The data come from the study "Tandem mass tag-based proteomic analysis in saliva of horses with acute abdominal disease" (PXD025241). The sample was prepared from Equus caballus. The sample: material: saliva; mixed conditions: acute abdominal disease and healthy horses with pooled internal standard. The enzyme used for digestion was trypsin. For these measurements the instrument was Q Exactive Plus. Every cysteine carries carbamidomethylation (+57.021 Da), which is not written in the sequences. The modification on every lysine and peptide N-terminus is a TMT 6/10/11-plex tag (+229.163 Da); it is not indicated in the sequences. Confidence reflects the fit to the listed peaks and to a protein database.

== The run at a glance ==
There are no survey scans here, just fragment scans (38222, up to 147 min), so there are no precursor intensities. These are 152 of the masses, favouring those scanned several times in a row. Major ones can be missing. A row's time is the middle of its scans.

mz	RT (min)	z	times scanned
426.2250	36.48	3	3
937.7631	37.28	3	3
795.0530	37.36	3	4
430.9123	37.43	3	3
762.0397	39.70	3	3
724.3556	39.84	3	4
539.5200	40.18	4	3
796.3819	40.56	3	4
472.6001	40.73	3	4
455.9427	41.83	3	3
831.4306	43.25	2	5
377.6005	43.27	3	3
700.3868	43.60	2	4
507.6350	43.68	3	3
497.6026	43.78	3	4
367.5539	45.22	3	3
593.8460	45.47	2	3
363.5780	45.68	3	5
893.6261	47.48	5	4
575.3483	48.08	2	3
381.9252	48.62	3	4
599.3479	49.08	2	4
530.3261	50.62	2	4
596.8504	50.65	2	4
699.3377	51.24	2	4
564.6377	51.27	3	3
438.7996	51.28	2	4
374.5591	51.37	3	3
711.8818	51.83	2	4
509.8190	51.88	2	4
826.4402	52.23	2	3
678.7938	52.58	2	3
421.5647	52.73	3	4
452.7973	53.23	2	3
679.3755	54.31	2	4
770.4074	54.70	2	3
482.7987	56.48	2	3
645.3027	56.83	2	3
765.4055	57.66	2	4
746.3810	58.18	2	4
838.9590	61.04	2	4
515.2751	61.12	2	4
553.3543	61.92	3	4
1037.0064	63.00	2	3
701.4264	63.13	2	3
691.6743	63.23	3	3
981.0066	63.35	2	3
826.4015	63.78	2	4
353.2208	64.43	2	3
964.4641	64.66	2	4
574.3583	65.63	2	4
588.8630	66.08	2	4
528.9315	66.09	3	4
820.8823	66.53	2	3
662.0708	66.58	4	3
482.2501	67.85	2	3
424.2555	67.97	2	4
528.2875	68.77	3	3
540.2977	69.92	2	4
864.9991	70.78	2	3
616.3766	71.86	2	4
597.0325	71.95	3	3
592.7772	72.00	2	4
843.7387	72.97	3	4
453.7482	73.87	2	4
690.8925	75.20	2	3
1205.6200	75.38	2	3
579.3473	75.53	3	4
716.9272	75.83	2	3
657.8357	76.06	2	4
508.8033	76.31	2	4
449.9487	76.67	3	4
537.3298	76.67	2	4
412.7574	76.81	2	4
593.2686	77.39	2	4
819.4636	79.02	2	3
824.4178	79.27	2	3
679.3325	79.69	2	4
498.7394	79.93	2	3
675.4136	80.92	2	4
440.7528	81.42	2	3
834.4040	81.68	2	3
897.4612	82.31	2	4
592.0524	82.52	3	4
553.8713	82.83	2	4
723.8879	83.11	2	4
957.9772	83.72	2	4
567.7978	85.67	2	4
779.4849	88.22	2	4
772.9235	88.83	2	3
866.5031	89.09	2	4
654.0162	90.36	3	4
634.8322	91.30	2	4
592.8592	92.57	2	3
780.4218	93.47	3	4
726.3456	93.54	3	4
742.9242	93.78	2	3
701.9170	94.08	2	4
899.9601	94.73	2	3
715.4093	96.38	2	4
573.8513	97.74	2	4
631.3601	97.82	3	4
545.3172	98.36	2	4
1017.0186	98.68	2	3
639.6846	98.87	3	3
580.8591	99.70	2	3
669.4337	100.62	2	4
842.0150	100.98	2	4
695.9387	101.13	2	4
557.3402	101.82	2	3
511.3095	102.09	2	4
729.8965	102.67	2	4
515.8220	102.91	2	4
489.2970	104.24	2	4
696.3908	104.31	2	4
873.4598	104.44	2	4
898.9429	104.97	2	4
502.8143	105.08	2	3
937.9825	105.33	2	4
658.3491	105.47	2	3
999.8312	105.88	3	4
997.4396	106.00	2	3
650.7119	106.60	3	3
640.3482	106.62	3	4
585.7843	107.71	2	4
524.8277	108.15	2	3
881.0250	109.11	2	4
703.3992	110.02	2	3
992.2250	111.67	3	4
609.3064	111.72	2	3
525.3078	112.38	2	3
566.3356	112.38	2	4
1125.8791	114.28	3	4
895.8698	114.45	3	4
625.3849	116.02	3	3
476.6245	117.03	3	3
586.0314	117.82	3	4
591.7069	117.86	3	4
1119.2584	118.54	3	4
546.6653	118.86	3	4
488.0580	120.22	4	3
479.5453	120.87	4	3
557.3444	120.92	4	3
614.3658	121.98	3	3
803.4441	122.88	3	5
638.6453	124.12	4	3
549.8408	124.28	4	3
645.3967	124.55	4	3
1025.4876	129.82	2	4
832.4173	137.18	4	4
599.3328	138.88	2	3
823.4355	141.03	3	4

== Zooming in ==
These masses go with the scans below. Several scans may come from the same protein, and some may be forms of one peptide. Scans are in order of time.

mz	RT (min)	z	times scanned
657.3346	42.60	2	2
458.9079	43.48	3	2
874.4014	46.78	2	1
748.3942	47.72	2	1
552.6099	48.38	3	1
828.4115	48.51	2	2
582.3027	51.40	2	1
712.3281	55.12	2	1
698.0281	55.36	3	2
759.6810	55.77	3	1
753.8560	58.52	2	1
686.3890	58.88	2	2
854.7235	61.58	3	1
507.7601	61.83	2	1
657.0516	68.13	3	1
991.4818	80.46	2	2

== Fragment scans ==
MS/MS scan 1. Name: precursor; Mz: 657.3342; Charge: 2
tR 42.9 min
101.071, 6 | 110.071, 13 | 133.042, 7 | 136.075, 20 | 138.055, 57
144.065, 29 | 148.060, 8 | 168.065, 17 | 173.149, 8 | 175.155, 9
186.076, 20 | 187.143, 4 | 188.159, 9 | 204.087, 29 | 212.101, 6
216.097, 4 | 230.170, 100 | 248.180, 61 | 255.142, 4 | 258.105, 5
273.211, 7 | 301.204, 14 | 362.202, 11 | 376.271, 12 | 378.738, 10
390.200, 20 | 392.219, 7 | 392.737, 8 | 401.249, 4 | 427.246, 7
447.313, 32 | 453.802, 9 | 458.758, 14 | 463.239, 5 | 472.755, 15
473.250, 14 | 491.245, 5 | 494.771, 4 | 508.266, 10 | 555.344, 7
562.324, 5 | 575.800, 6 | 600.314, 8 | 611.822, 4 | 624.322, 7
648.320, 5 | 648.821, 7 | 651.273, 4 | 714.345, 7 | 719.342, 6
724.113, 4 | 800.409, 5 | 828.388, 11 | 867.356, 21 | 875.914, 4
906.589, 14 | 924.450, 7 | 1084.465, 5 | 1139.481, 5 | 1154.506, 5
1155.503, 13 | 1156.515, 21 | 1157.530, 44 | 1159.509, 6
Explained peaks:
| m/z | ion |
|---|---|
| 376.27 | y1 |
| 447.31 | y2 |
| 924.45 | y6 |
| 390.20 | b1 |
| 491.25 | b2 |
| 651.27 | b3 |
| 867.36 | b5 |
| 362.20 | a1 |
| 648.32 | prec-H2O 2+ |
| 648.82 | prec-NH3 2+ |
| 133.04 | imm C(cam) |
| 230.17 | tag ion |
Candidate sequences:
1) CTCTDAK (low)

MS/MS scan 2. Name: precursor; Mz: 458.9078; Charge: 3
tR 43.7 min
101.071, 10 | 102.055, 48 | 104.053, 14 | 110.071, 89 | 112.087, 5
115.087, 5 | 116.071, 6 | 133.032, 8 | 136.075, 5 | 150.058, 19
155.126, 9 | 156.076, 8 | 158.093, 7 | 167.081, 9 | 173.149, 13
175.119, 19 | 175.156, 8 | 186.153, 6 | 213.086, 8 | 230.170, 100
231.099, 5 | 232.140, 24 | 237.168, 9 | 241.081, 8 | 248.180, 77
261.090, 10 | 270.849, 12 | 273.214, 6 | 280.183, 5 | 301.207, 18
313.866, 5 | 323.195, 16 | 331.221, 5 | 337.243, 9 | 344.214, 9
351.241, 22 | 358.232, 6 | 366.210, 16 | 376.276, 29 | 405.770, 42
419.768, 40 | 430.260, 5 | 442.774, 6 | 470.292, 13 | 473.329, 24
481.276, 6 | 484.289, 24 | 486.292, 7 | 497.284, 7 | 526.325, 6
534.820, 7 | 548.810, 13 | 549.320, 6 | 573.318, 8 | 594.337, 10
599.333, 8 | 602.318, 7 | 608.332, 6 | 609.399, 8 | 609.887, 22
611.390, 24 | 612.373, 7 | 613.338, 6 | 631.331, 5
Explained peaks:
| m/z | ion |
|---|---|
| 150.06 | y1 |
| 351.24 | b2 2+ |
| 419.77 | b3 2+ |
| 484.29 | b4 2+ |
| 548.81 | b5 2+ |
| 613.34 | b6 2+ |
| 261.09 | y2-H2O |
| 102.06 | imm E |
| 104.05 | imm M |
| 110.07 | imm H |
| 230.17 | tag ion |
Candidate sequences:
1) KNHEEEM (fairly high)

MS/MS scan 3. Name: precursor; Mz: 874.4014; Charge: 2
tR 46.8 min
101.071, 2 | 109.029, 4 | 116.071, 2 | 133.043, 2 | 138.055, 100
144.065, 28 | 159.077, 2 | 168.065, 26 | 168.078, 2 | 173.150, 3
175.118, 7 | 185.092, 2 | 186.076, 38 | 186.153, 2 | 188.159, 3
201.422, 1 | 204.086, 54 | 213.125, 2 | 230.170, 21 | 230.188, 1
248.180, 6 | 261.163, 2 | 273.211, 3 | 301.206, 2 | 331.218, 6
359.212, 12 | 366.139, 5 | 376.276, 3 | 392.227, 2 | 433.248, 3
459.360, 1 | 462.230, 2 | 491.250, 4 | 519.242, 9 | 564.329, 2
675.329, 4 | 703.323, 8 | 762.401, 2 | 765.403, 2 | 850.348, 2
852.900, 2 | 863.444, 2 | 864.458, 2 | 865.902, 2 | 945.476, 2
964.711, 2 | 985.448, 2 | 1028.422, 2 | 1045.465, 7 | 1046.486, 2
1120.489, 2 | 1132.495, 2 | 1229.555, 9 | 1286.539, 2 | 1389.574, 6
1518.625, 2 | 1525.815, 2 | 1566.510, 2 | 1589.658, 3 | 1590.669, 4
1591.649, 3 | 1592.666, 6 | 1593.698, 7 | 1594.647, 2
Explained peaks:
| m/z | ion |
|---|---|
| 175.12 | y1 |
| 462.23 | y4 |
| 1045.47 | y9 |
| 1132.50 | y10 |
| 1229.56 | y11 |
| 1389.57 | y12 |
| 359.21 | b1 |
| 519.24 | b2 |
| 703.32 | b4 |
| 331.22 | a1 |
| 491.25 | a2 |
| 675.33 | a4 |
| 101.07 | imm Q |
| 133.04 | imm C(cam) |
| 230.17 | tag ion |
Candidate sequences:
1) ECPSPPTCQTGER (high)

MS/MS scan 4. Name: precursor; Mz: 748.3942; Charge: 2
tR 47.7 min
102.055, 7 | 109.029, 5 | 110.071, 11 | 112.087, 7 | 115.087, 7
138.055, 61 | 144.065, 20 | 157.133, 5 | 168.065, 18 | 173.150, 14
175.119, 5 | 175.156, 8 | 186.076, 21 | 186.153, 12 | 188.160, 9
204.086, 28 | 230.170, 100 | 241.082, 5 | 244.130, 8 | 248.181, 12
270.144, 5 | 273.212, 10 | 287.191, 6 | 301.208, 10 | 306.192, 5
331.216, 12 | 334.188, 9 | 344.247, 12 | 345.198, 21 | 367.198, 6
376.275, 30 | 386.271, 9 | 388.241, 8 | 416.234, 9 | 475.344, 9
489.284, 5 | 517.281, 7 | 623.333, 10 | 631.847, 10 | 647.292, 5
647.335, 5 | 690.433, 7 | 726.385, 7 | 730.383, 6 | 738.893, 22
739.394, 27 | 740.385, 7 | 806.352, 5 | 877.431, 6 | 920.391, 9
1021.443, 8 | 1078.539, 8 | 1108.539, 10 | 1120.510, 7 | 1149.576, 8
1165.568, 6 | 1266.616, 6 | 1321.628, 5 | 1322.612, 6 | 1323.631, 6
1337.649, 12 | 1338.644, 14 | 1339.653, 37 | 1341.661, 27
Explained peaks:
| m/z | ion |
|---|---|
| 376.28 | y1 |
| 475.34 | y2 |
| 690.43 | y4 |
| 1108.54 | y7 |
| 1165.57 | y8 |
| 331.22 | b1 |
| 388.24 | b2 |
| 517.28 | b3 |
| 806.35 | b5 |
| 920.39 | b6 |
| 1021.44 | b7 |
| 1120.51 | b8 |
| 489.28 | a3 |
| 739.39 | prec-H2O 2+ |
| 102.06 | imm E |
| 230.17 | tag ion |
Candidate sequences:
1) TGECENTVK (high)

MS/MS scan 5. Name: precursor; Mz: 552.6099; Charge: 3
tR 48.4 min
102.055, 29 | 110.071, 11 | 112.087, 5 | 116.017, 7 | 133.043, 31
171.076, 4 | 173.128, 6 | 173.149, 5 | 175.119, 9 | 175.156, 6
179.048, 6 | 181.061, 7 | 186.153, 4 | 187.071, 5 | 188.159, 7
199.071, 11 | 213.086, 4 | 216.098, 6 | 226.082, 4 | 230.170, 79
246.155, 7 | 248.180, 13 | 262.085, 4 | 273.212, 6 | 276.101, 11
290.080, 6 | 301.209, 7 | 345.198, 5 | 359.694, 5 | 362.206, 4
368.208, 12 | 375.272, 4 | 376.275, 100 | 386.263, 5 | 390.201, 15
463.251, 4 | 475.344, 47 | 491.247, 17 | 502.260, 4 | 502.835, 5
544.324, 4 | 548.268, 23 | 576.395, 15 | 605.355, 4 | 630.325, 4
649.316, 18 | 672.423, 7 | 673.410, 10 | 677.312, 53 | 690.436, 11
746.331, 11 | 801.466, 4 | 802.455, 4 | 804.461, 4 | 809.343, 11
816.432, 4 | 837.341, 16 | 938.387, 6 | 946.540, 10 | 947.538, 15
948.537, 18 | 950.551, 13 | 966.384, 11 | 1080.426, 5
Against scan 4, this peptide measures about 160.03 Da heavier. The peaks in common include scan 4's y1, y2 and y4. Shifted by that mass: that scan's b1 to 491.25 (b2 here), b2 to 548.27 (b3 here), b3 to 677.31 (b4 here), b5 to 966.38 (b6 here), b6 to 1080.43 (b7 here).
Explained peaks:
| m/z | ion |
|---|---|
| 376.28 | y1 |
| 475.34 | y2 |
| 576.40 | y3 |
| 690.44 | y4 |
| 390.20 | b1 |
| 491.25 | b2 |
| 548.27 | b3 |
| 677.31 | b4 |
| 837.34 | b5 |
| 966.38 | b6 |
| 1080.43 | b7 |
| 672.42 | y4-H2O |
| 673.41 | y4-NH3 |
| 801.47 | y5-H2O |
| 802.46 | y5-NH3 |
| 362.21 | a1 |
| 463.25 | a2 |
| 649.32 | a4 |
| 809.34 | a5 |
| 938.39 | a6 |
| 187.07 | GE internal |
| 216.10 | NT internal |
| 262.09 | EC-CO internal |
| 290.08 | EC internal |
| 102.06 | imm E |
| 133.04 | imm C(cam) |
| 230.17 | tag ion |
Candidate sequences:
1) CTGECENTVK (high)

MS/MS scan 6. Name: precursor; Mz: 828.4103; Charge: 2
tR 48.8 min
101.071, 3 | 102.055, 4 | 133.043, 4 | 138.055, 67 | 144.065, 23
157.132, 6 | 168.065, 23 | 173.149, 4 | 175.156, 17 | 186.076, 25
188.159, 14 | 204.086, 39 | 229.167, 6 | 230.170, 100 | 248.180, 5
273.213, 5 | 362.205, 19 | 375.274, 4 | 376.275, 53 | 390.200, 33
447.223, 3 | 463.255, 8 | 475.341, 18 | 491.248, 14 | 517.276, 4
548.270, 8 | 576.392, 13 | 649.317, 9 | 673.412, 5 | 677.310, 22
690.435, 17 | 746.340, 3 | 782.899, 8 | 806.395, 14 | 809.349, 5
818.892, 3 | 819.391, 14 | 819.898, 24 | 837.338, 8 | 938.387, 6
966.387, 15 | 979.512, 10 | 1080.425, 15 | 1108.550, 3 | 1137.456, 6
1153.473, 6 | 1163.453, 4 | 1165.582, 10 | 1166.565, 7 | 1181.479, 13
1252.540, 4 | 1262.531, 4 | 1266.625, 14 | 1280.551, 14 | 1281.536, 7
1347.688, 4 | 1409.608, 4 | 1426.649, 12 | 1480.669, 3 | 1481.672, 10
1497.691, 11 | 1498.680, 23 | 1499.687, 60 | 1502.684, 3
The same neutral mass as scan 5, in a different charge state and at about the same time. Shared peaks include that scan's b4, b5, b6, b7, y1, y2, y3 and y4.
Explained peaks:
| m/z | ion |
|---|---|
| 376.28 | y1 |
| 475.34 | y2 |
| 576.39 | y3 |
| 690.44 | y4 |
| 979.51 | y6 |
| 1108.55 | y7 |
| 1165.58 | y8 |
| 1266.63 | y9 |
| 390.20 | b1 |
| 491.25 | b2 |
| 548.27 | b3 |
| 677.31 | b4 |
| 837.34 | b5 |
| 966.39 | b6 |
| 1080.43 | b7 |
| 1181.48 | b8 |
| 1280.55 | b9 |
| 673.41 | y4-NH3 |
| 1163.45 | b8-H2O |
| 1262.53 | b9-H2O |
| 362.21 | a1 |
| 463.26 | a2 |
| 649.32 | a4 |
| 809.35 | a5 |
| 938.39 | a6 |
| 819.39 | prec-H2O 2+ |
| 819.90 | prec-NH3 2+ |
| 102.06 | imm E |
| 133.04 | imm C(cam) |
| 230.17 | tag ion |
Candidate sequences:
1) CTGECENTVK (high)

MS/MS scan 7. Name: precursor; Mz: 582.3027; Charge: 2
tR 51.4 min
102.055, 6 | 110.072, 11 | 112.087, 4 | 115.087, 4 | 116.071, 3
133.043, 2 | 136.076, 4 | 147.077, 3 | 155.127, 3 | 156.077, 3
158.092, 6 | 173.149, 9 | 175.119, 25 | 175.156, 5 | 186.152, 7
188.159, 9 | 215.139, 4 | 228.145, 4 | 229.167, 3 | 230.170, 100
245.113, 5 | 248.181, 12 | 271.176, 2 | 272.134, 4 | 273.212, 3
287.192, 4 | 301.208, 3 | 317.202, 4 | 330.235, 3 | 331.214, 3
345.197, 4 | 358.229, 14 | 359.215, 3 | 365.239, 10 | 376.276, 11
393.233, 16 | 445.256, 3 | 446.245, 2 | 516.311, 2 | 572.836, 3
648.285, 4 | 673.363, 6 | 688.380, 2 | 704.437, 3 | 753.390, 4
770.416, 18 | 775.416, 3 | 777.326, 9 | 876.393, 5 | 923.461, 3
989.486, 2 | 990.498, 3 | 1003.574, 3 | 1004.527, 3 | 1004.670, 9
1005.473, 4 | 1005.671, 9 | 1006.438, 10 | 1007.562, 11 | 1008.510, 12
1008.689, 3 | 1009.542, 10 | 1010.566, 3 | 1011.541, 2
Explained peaks:
| m/z | ion |
|---|---|
| 175.12 | y1 |
| 516.31 | y4 |
| 359.22 | b1 |
| 648.29 | b3 |
| 777.33 | b4 |
| 876.39 | b5 |
| 989.49 | b6 |
| 158.09 | y1-NH3 |
| 271.18 | y2-NH3 |
| 331.21 | a1 |
| 102.06 | imm E |
| 112.09 | imm R-NH3 |
| 133.04 | imm C(cam) |
| 230.17 | tag ion |
| 990.50 | b6 isotope |
Candidate sequences:
1) ECEEVIR (medium)

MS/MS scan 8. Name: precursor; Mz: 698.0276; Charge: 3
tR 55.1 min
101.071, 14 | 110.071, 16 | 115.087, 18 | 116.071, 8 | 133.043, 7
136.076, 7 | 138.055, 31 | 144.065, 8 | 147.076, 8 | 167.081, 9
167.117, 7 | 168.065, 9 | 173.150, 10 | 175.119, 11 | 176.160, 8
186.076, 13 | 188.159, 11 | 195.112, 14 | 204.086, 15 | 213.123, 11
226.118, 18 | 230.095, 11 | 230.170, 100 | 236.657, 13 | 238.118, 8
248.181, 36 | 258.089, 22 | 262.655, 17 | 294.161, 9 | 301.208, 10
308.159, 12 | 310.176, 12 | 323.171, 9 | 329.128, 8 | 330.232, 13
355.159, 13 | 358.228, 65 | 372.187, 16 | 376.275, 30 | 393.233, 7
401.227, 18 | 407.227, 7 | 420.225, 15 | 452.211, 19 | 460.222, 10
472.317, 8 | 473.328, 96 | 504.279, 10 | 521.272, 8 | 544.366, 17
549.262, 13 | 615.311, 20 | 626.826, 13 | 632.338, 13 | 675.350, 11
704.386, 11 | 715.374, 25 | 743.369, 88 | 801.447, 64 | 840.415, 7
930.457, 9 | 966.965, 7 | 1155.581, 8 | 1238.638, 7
Explained peaks:
| m/z | ion |
|---|---|
| 376.28 | y1 |
| 473.33 | y2 |
| 544.37 | y3 |
| 801.45 | y5 |
| 401.23 | y5 2+ |
| 626.83 | y9 2+ |
| 675.35 | y10 2+ |
| 358.23 | b1 |
| 615.31 | b3 |
| 743.37 | b4 |
| 840.42 | b5 |
| 330.23 | a1 |
| 715.37 | a4 |
| 167.12 | PP-CO internal |
| 195.11 | PP internal |
| 226.12 | QP internal |
| 230.10 | PC-CO internal |
| 258.09 | PC internal |
| 323.17 | QPP internal |
| 329.13 | PCA internal |
| 355.16 | PQE internal |
| 420.23 | QPPP internal |
| 452.21 | PPQE internal |
| 549.26 | PPPQE internal |
| 101.07 | imm Q |
| 133.04 | imm C(cam) |
| 230.17 | tag ion |
Candidate sequences:
1) QPCQPPPQEPCAPK (high)

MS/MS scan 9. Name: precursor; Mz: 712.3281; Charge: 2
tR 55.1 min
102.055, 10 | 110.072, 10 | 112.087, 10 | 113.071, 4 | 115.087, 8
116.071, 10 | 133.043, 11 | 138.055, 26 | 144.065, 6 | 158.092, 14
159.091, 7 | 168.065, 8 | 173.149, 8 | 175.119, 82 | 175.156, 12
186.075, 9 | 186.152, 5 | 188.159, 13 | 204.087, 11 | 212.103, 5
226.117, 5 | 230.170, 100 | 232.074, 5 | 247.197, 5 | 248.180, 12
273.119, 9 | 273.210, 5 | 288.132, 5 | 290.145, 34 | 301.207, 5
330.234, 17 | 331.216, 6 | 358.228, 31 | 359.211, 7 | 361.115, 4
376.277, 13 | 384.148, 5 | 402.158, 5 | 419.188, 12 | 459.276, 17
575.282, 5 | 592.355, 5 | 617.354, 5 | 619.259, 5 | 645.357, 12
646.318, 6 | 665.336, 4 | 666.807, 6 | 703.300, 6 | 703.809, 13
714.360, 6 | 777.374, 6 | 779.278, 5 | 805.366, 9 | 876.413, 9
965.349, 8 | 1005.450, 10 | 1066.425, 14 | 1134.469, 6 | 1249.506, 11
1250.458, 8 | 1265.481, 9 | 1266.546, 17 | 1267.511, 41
Explained peaks:
| m/z | ion |
|---|---|
| 175.12 | y1 |
| 290.15 | y2 |
| 419.19 | y3 |
| 1066.43 | y8 |
| 358.23 | b1 |
| 459.28 | b2 |
| 645.36 | b3 |
| 158.09 | y1-NH3 |
| 273.12 | y2-NH3 |
| 402.16 | y3-NH3 |
| 330.23 | a1 |
| 617.35 | a3 |
| 703.81 | prec-NH3 2+ |
| 361.12 | CAE internal |
| 102.06 | imm E |
| 112.09 | imm R-NH3 |
| 133.04 | imm C(cam) |
| 159.09 | imm W |
| 230.17 | tag ion |
Candidate sequences:
1) QTWCAEEDR (high)

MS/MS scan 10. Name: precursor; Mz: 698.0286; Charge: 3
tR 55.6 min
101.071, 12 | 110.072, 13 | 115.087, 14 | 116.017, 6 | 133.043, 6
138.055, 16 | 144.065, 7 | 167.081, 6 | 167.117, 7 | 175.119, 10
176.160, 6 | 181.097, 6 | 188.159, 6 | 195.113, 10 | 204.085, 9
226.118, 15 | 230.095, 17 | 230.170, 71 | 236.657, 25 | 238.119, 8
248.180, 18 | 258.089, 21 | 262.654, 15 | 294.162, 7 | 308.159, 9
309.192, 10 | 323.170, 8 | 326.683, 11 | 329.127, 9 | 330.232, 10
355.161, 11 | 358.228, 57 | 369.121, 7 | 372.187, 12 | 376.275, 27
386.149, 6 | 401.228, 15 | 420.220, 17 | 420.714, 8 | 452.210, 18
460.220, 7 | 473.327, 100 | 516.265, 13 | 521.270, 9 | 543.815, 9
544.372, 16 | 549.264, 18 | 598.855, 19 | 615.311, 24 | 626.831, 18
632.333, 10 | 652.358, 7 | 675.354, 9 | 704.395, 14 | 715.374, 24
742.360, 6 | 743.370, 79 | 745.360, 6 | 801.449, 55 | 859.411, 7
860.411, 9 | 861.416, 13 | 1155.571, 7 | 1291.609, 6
The same precursor as scan 8. Recurring here: scan 8's b3, b4, y1, y2, y5, y5 2+, y9 2+ and y10 2+.
Explained peaks:
| m/z | ion |
|---|---|
| 376.28 | y1 |
| 473.33 | y2 |
| 704.40 | y4 |
| 801.45 | y5 |
| 401.23 | y5 2+ |
| 626.83 | y9 2+ |
| 675.35 | y10 2+ |
| 358.23 | b1 |
| 615.31 | b3 |
| 743.37 | b4 |
| 521.27 | y7-NH3 2+ |
| 859.41 | y13-NH3 2+ |
| 330.23 | a1 |
| 715.37 | a4 |
| 167.12 | PP-CO internal |
| 195.11 | PP internal |
| 226.12 | QP internal |
| 230.10 | PC-CO internal |
| 258.09 | PC internal |
| 323.17 | QPP internal |
| 329.13 | PCA internal |
| 355.16 | PQE internal |
| 386.15 | PCQ internal |
| 452.21 | PPQE internal |
| 549.26 | PPPQE internal |
| 101.07 | imm Q |
| 133.04 | imm C(cam) |
| 230.17 | tag ion |
Candidate sequences:
1) QPCQPPPQEPCAPK (high)

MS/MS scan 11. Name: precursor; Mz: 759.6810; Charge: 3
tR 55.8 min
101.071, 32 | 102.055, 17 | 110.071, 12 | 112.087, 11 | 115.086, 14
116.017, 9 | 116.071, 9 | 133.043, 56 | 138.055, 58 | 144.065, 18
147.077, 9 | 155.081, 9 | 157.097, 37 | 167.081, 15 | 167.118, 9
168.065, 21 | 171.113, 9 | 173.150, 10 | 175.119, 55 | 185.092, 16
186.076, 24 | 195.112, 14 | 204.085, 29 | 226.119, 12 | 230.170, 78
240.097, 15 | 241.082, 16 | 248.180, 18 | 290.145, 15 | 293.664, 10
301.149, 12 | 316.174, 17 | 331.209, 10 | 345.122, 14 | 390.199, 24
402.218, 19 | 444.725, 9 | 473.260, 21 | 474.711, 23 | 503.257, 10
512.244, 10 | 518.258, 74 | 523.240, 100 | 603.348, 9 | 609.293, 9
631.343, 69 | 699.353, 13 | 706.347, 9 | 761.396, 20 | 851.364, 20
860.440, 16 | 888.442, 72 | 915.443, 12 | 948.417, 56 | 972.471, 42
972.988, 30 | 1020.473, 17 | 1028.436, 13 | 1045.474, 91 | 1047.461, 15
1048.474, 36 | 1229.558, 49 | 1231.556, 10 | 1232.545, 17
Against scan 3, this peptide measures about 529.23 Da heavier. The peaks in common include scan 3's y1, y9 and y11. Shifted by that mass: that scan's b1 to 888.44 (b5 here), b2 to 1048.47 (b6 here), b4 to 1232.55 (b8 here).
Explained peaks:
| m/z | ion |
|---|---|
| 175.12 | y1 |
| 851.36 | y7 |
| 948.42 | y8 |
| 474.71 | y8 2+ |
| 1045.47 | y9 |
| 523.24 | y9 2+ |
| 1229.56 | y11 |
| 390.20 | b1 |
| 518.26 | b2 |
| 631.34 | b3 |
| 888.44 | b5 |
| 1048.47 | b6 |
| 1232.55 | b8 |
| 1028.44 | y9-NH3 |
| 603.35 | a3 |
| 1020.47 | a6 |
| 157.10 | PS-CO internal |
| 167.08 | PS-H2O internal |
| 167.12 | PP-CO internal |
| 185.09 | PS internal |
| 195.11 | PP internal |
| 345.12 | CPS internal |
| 101.07 | imm Q |
| 102.06 | imm E |
| 112.09 | imm R-NH3 |
| 133.04 | imm C(cam) |
| 230.17 | tag ion |
Candidate sequences:
1) CQLQECPSPPTCQTGER (high)

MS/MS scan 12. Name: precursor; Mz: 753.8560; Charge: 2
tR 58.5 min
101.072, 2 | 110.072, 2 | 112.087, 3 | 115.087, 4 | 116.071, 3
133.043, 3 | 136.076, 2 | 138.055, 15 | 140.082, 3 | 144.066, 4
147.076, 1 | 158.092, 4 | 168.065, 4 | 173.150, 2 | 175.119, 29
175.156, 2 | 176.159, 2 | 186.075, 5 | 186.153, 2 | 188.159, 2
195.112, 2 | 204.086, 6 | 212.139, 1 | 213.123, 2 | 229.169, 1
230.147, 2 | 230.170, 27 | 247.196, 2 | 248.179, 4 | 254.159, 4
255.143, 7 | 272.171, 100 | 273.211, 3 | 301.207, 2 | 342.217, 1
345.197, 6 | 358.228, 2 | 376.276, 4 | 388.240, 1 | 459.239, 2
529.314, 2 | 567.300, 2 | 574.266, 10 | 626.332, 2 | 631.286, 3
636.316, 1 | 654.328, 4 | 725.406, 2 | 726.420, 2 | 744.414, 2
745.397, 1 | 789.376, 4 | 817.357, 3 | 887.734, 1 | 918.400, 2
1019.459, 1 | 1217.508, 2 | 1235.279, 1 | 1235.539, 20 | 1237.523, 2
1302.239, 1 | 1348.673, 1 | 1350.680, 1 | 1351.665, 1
Explained peaks:
| m/z | ion |
|---|---|
| 175.12 | y1 |
| 272.17 | y2 |
| 345.20 | b1 |
| 459.24 | b2 |
| 574.27 | b3 |
| 631.29 | b4 |
| 1019.46 | b7 |
| 1235.54 | b9 |
| 158.09 | y1-NH3 |
| 254.16 | y2-H2O |
| 255.14 | y2-NH3 |
| 112.09 | imm R-NH3 |
| 230.17 | tag ion |
Candidate sequences:
1) DNDGWTTTDPR (high)

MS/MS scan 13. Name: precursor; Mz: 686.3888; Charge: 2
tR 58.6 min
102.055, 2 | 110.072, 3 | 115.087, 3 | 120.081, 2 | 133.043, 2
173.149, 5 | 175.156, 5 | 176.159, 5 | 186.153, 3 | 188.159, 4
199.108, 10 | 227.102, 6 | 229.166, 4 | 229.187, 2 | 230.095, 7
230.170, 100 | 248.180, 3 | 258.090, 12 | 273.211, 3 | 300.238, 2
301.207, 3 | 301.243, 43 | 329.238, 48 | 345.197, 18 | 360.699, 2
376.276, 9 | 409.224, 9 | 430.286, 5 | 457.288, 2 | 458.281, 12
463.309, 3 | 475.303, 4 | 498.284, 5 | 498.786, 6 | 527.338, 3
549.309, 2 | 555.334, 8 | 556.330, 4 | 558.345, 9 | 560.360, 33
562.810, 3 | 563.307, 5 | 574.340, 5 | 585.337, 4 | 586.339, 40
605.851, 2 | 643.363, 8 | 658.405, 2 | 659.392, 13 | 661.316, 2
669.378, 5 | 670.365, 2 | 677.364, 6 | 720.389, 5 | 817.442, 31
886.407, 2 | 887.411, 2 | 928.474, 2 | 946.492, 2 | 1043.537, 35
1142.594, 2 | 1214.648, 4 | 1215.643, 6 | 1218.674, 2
Explained peaks:
| m/z | ion |
|---|---|
| 376.28 | y1 |
| 463.31 | y2 |
| 560.36 | y3 |
| 720.39 | y4 |
| 360.70 | y4 2+ |
| 817.44 | y5 |
| 409.22 | y5 2+ |
| 946.49 | y6 |
| 1043.54 | y7 |
| 329.24 | b1 |
| 555.33 | b3 |
| 928.47 | y6-H2O |
| 301.24 | a1 |
| 527.34 | a3 |
| 102.06 | imm E |
| 133.04 | imm C(cam) |
| 230.17 | tag ion |
Candidate sequences:
1) VPEPCPSK (high)

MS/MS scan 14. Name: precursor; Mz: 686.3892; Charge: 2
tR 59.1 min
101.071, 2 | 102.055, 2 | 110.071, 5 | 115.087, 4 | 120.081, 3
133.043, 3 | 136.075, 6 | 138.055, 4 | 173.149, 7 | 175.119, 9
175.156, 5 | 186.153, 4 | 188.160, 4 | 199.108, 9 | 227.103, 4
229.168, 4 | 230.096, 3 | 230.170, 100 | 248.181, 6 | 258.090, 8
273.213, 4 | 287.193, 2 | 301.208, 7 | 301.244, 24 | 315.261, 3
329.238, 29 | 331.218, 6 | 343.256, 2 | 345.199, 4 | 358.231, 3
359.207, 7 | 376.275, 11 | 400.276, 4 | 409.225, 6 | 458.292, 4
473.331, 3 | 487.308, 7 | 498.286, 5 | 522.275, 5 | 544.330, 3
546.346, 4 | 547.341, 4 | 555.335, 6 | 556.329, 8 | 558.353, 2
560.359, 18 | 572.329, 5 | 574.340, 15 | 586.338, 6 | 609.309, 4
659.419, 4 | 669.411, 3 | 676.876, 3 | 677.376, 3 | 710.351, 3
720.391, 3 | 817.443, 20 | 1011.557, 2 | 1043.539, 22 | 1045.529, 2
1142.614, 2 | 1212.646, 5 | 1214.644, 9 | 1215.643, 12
The same precursor as scan 13. The peaks in common include scan 13's b1, b3, y1, y3, y4, y5, y5 2+ and y7.
Explained peaks:
| m/z | ion |
|---|---|
| 376.28 | y1 |
| 560.36 | y3 |
| 720.39 | y4 |
| 817.44 | y5 |
| 409.23 | y5 2+ |
| 1043.54 | y7 |
| 522.28 | y7 2+ |
| 329.24 | b1 |
| 555.34 | b3 |
| 301.24 | a1 |
| 102.06 | imm E |
| 133.04 | imm C(cam) |
| 230.17 | tag ion |
Candidate sequences:
1) VPEPCPSK (fairly high)

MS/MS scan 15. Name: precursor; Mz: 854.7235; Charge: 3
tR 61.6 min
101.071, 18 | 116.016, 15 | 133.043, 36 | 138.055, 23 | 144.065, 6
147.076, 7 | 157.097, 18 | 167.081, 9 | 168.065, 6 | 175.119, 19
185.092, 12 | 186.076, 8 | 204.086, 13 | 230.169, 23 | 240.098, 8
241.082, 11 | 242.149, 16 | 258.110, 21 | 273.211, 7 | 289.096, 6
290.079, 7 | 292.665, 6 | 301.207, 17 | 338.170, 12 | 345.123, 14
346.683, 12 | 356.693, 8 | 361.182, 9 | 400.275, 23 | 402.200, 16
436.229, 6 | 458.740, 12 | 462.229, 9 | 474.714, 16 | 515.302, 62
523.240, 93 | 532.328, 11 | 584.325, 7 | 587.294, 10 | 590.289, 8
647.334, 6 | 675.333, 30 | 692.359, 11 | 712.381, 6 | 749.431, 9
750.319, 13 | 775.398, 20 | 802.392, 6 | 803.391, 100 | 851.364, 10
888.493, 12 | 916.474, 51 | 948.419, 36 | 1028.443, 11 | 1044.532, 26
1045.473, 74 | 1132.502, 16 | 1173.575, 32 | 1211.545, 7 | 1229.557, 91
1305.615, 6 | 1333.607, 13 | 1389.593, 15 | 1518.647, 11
Against scan 11, this peptide measures about 285.13 Da heavier. The peaks in common include that scan's y1, y7, y8, y8 2+, y9, y9 2+ and y11. Shifted by that mass: scan 11's b1 to 675.33 (b4 here), b2 to 803.39 (b5 here), b3 to 916.47 (b6 here), b5 to 1173.58 (b8 here), b6 to 1333.61 (b9 here).
Explained peaks:
| m/z | ion |
|---|---|
| 175.12 | y1 |
| 361.18 | y3 |
| 462.23 | y4 |
| 590.29 | y5 |
| 750.32 | y6 |
| 851.36 | y7 |
| 948.42 | y8 |
| 474.71 | y8 2+ |
| 1045.47 | y9 |
| 523.24 | y9 2+ |
| 1132.50 | y10 |
| 1229.56 | y11 |
| 1389.59 | y12 |
| 301.21 | b1 |
| 400.28 | b2 |
| 515.30 | b3 |
| 675.33 | b4 |
| 803.39 | b5 |
| 916.47 | b6 |
| 1044.53 | b7 |
| 1173.58 | b8 |
| 1333.61 | b9 |
| 1028.44 | y9-NH3 |
| 1211.55 | y11-H2O |
| 273.21 | a1 |
| 647.33 | a4 |
| 775.40 | a5 |
| 1305.62 | a9 |
| 157.10 | PS-CO internal |
| 167.08 | PS-H2O internal |
| 185.09 | PS internal |
| 240.10 | QE-H2O internal |
| 242.15 | QL internal |
| 258.11 | QE internal |
| 289.10 | CQ internal |
| 290.08 | EC internal |
| 345.12 | CPS internal |
| 101.07 | imm Q |
| 133.04 | imm C(cam) |
| 230.17 | tag ion |
Candidate sequences:
1) AVDCQLQECPSPPTCQTGER (high)

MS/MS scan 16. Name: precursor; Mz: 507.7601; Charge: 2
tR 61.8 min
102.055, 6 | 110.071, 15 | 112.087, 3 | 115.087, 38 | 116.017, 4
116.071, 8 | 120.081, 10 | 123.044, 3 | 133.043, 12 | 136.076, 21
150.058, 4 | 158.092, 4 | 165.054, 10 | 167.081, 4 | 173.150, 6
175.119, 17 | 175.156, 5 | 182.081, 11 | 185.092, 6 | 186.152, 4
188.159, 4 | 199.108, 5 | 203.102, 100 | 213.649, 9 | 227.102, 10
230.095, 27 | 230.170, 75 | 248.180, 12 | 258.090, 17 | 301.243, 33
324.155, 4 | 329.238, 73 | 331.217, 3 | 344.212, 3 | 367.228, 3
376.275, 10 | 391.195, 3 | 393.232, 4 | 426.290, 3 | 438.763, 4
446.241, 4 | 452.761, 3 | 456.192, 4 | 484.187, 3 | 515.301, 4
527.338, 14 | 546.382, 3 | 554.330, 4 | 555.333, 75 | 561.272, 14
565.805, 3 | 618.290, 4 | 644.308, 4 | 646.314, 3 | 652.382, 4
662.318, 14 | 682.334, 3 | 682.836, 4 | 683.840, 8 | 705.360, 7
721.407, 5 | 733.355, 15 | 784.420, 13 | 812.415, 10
Compared with scan 13, the neutral mass is about 357.26 Da lighter. The peaks in common include scan 13's b1 and b3. Shifted by that mass: scan 13's y3 to 203.10 (y2 here).
Explained peaks:
| m/z | ion |
|---|---|
| 203.10 | y2 |
| 329.24 | b1 |
| 426.29 | b2 |
| 555.33 | b3 |
| 652.38 | b4 |
| 812.42 | b5 |
| 185.09 | y2-H2O |
| 301.24 | a1 |
| 527.34 | a3 |
| 784.42 | a5 |
| 324.16 | PEP internal |
| 484.19 | PEPC internal |
| 102.06 | imm E |
| 133.04 | imm C(cam) |
| 230.17 | tag ion |
Candidate sequences:
1) VPEPCPS (fairly high)

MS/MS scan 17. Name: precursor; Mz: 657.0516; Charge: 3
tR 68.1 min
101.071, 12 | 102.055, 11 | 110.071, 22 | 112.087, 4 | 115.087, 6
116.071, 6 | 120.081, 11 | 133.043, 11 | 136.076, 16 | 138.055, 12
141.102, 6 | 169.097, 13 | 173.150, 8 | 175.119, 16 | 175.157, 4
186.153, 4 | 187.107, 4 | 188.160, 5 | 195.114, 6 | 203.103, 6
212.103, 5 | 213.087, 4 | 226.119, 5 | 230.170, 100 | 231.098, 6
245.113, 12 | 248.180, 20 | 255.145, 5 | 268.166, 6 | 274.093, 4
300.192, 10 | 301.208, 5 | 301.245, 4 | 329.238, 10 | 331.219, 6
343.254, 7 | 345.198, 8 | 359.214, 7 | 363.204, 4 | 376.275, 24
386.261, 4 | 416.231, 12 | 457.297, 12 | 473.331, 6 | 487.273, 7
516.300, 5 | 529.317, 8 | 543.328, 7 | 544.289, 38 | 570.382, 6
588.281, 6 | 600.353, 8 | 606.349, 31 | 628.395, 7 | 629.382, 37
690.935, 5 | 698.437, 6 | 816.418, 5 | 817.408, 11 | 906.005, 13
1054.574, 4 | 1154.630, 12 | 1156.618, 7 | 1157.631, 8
Explained peaks:
| m/z | ion |
|---|---|
| 376.28 | y1 |
| 690.94 | y8 2+ |
| 416.23 | b2 |
| 588.28 | b4 |
| 101.07 | imm Q |
| 102.06 | imm E |
| 136.08 | imm Y |
| 230.17 | tag ion |
Candidate sequences:
1) GEGDKYQLSVGK as its M+1 isotope (very low)

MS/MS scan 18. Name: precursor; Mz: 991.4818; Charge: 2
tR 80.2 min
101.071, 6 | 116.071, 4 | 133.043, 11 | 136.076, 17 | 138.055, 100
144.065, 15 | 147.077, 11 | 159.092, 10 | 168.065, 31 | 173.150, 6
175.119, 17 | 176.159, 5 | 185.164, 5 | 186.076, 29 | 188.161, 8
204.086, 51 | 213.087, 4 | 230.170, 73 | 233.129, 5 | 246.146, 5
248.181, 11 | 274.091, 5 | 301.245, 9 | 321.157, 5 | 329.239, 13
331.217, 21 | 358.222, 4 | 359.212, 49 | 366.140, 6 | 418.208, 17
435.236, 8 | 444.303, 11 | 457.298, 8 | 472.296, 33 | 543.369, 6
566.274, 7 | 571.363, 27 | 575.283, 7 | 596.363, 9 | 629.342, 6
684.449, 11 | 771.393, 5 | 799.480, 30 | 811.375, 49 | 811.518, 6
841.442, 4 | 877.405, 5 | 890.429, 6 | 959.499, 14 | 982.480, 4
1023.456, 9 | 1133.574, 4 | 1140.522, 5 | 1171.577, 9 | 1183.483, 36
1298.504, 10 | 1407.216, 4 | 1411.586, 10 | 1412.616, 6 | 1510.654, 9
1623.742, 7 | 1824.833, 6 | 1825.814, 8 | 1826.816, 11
Explained peaks:
| m/z | ion |
|---|---|
| 175.12 | y1 |
| 435.24 | y3 |
| 566.27 | y4 |
| 811.38 | y7 |
| 1023.46 | y9 |
| 1183.48 | y10 |
| 1298.50 | y11 |
| 1411.59 | y12 |
| 1510.65 | y13 |
| 1623.74 | y14 |
| 359.21 | b1 |
| 472.30 | b2 |
| 571.36 | b3 |
| 684.45 | b4 |
| 799.48 | b5 |
| 959.50 | b6 |
| 1171.58 | b8 |
| 321.16 | y2-NH3 |
| 418.21 | y3-NH3 |
| 331.22 | a1 |
| 444.30 | a2 |
| 543.37 | a3 |
| 982.48 | prec-H2O 2+ |
| 213.09 | PD internal |
| 133.04 | imm C(cam) |
| 136.08 | imm Y |
| 230.17 | tag ion |
Candidate sequences:
1) EIVLDCPDGSTMPYR (high)

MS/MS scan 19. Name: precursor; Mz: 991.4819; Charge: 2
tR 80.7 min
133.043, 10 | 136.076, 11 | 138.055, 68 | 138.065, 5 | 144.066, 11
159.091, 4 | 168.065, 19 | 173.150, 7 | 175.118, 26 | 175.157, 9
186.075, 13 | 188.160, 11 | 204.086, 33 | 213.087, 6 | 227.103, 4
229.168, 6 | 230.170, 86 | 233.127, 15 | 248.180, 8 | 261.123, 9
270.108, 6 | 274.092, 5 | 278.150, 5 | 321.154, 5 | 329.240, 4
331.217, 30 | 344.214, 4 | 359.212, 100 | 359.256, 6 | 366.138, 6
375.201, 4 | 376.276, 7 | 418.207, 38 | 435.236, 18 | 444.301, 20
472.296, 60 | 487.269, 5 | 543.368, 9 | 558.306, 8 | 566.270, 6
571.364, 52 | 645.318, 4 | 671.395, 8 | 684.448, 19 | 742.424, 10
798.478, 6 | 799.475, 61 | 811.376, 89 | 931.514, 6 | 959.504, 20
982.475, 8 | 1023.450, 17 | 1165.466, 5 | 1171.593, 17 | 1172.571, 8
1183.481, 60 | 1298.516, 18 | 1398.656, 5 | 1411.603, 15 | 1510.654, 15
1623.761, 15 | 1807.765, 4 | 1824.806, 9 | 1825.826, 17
The same precursor as scan 18. Recurring here: that scan's y4, y7, y9, y10, y11, y12, y13 and y14.
Explained peaks:
| m/z | ion |
|---|---|
| 175.12 | y1 |
| 435.24 | y3 |
| 566.27 | y4 |
| 811.38 | y7 |
| 1023.45 | y9 |
| 1183.48 | y10 |
| 1298.52 | y11 |
| 1411.60 | y12 |
| 1510.65 | y13 |
| 1623.76 | y14 |
| 359.21 | b1 |
| 472.30 | b2 |
| 571.36 | b3 |
| 684.45 | b4 |
| 799.48 | b5 |
| 959.50 | b6 |
| 1171.59 | b8 |
| 321.15 | y2-NH3 |
| 418.21 | y3-NH3 |
| 1165.47 | y10-H2O |
| 1398.66 | b11-H2O |
| 331.22 | a1 |
| 444.30 | a2 |
| 543.37 | a3 |
| 931.51 | a6 |
| 982.48 | prec-H2O 2+ |
| 213.09 | PD internal |
| 233.13 | PY-CO internal |
| 261.12 | PY internal |
| 270.11 | PDG internal |
| 133.04 | imm C(cam) |
| 136.08 | imm Y |
| 230.17 | tag ion |
Candidate sequences:
1) EIVLDCPDGSTMPYR (high)

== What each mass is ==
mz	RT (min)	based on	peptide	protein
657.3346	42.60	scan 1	CTCTDAK (only a guess)	Submaxillary mucin-like protein (F6V6S5), if the peptide is right
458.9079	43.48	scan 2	KNHEEEM	KRT14 of Homo sapiens (or a close relative), a contaminant
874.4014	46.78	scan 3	ECPSPPTCQTGER	Submaxillary mucin-like protein (F6V6S5)
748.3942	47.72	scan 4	TGECENTVK	Submaxillary mucin-like protein (F6V6S5)
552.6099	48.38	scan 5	CTGECENTVK	Submaxillary mucin-like protein (F6V6S5)
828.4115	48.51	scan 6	CTGECENTVK	Submaxillary mucin-like protein (F6V6S5)
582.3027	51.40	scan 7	ECEEVIR (uncertain)	FGB, if the peptide is right
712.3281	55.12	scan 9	QTWCAEEDR	Submaxillary mucin-like protein (F6V6S5)
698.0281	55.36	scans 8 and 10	QPCQPPPQEPCAPK	Uncharacterized protein (F7DIE1)
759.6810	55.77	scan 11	CQLQECPSPPTCQTGER	Submaxillary mucin-like protein (F6V6S5)
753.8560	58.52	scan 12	DNDGWTTTDPR	FGB
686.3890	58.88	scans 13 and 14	VPEPCPSK	Uncharacterized protein (F7DIE1)
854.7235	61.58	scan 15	AVDCQLQECPSPPTCQTGER	Submaxillary mucin-like protein (F6V6S5)
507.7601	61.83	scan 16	VPEPCPS	Uncharacterized protein (F7DIE1)
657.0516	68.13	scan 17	GEGDKYQLSVGK as its M+1 isotope (only a guess)	FGB, if the peptide is right
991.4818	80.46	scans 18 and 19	EIVLDCPDGSTMPYR	Submaxillary mucin-like protein (F6V6S5)

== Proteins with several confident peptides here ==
- Scans 3, 4, 5, 6, 9, 11, 15, 18 and 19: 7 peptides of Submaxillary mucin-like protein (F6V6S5). These scans cover residues 279-298, 359-367, 405-414 and 436-450 of its 472 residues. Scan 1 may belong here too.
- Scans 8, 10, 13, 14 and 16: 3 peptides of Uncharacterized protein (F7DIE1). These scans cover residues 26-39 and 56-63 of its 76 residues.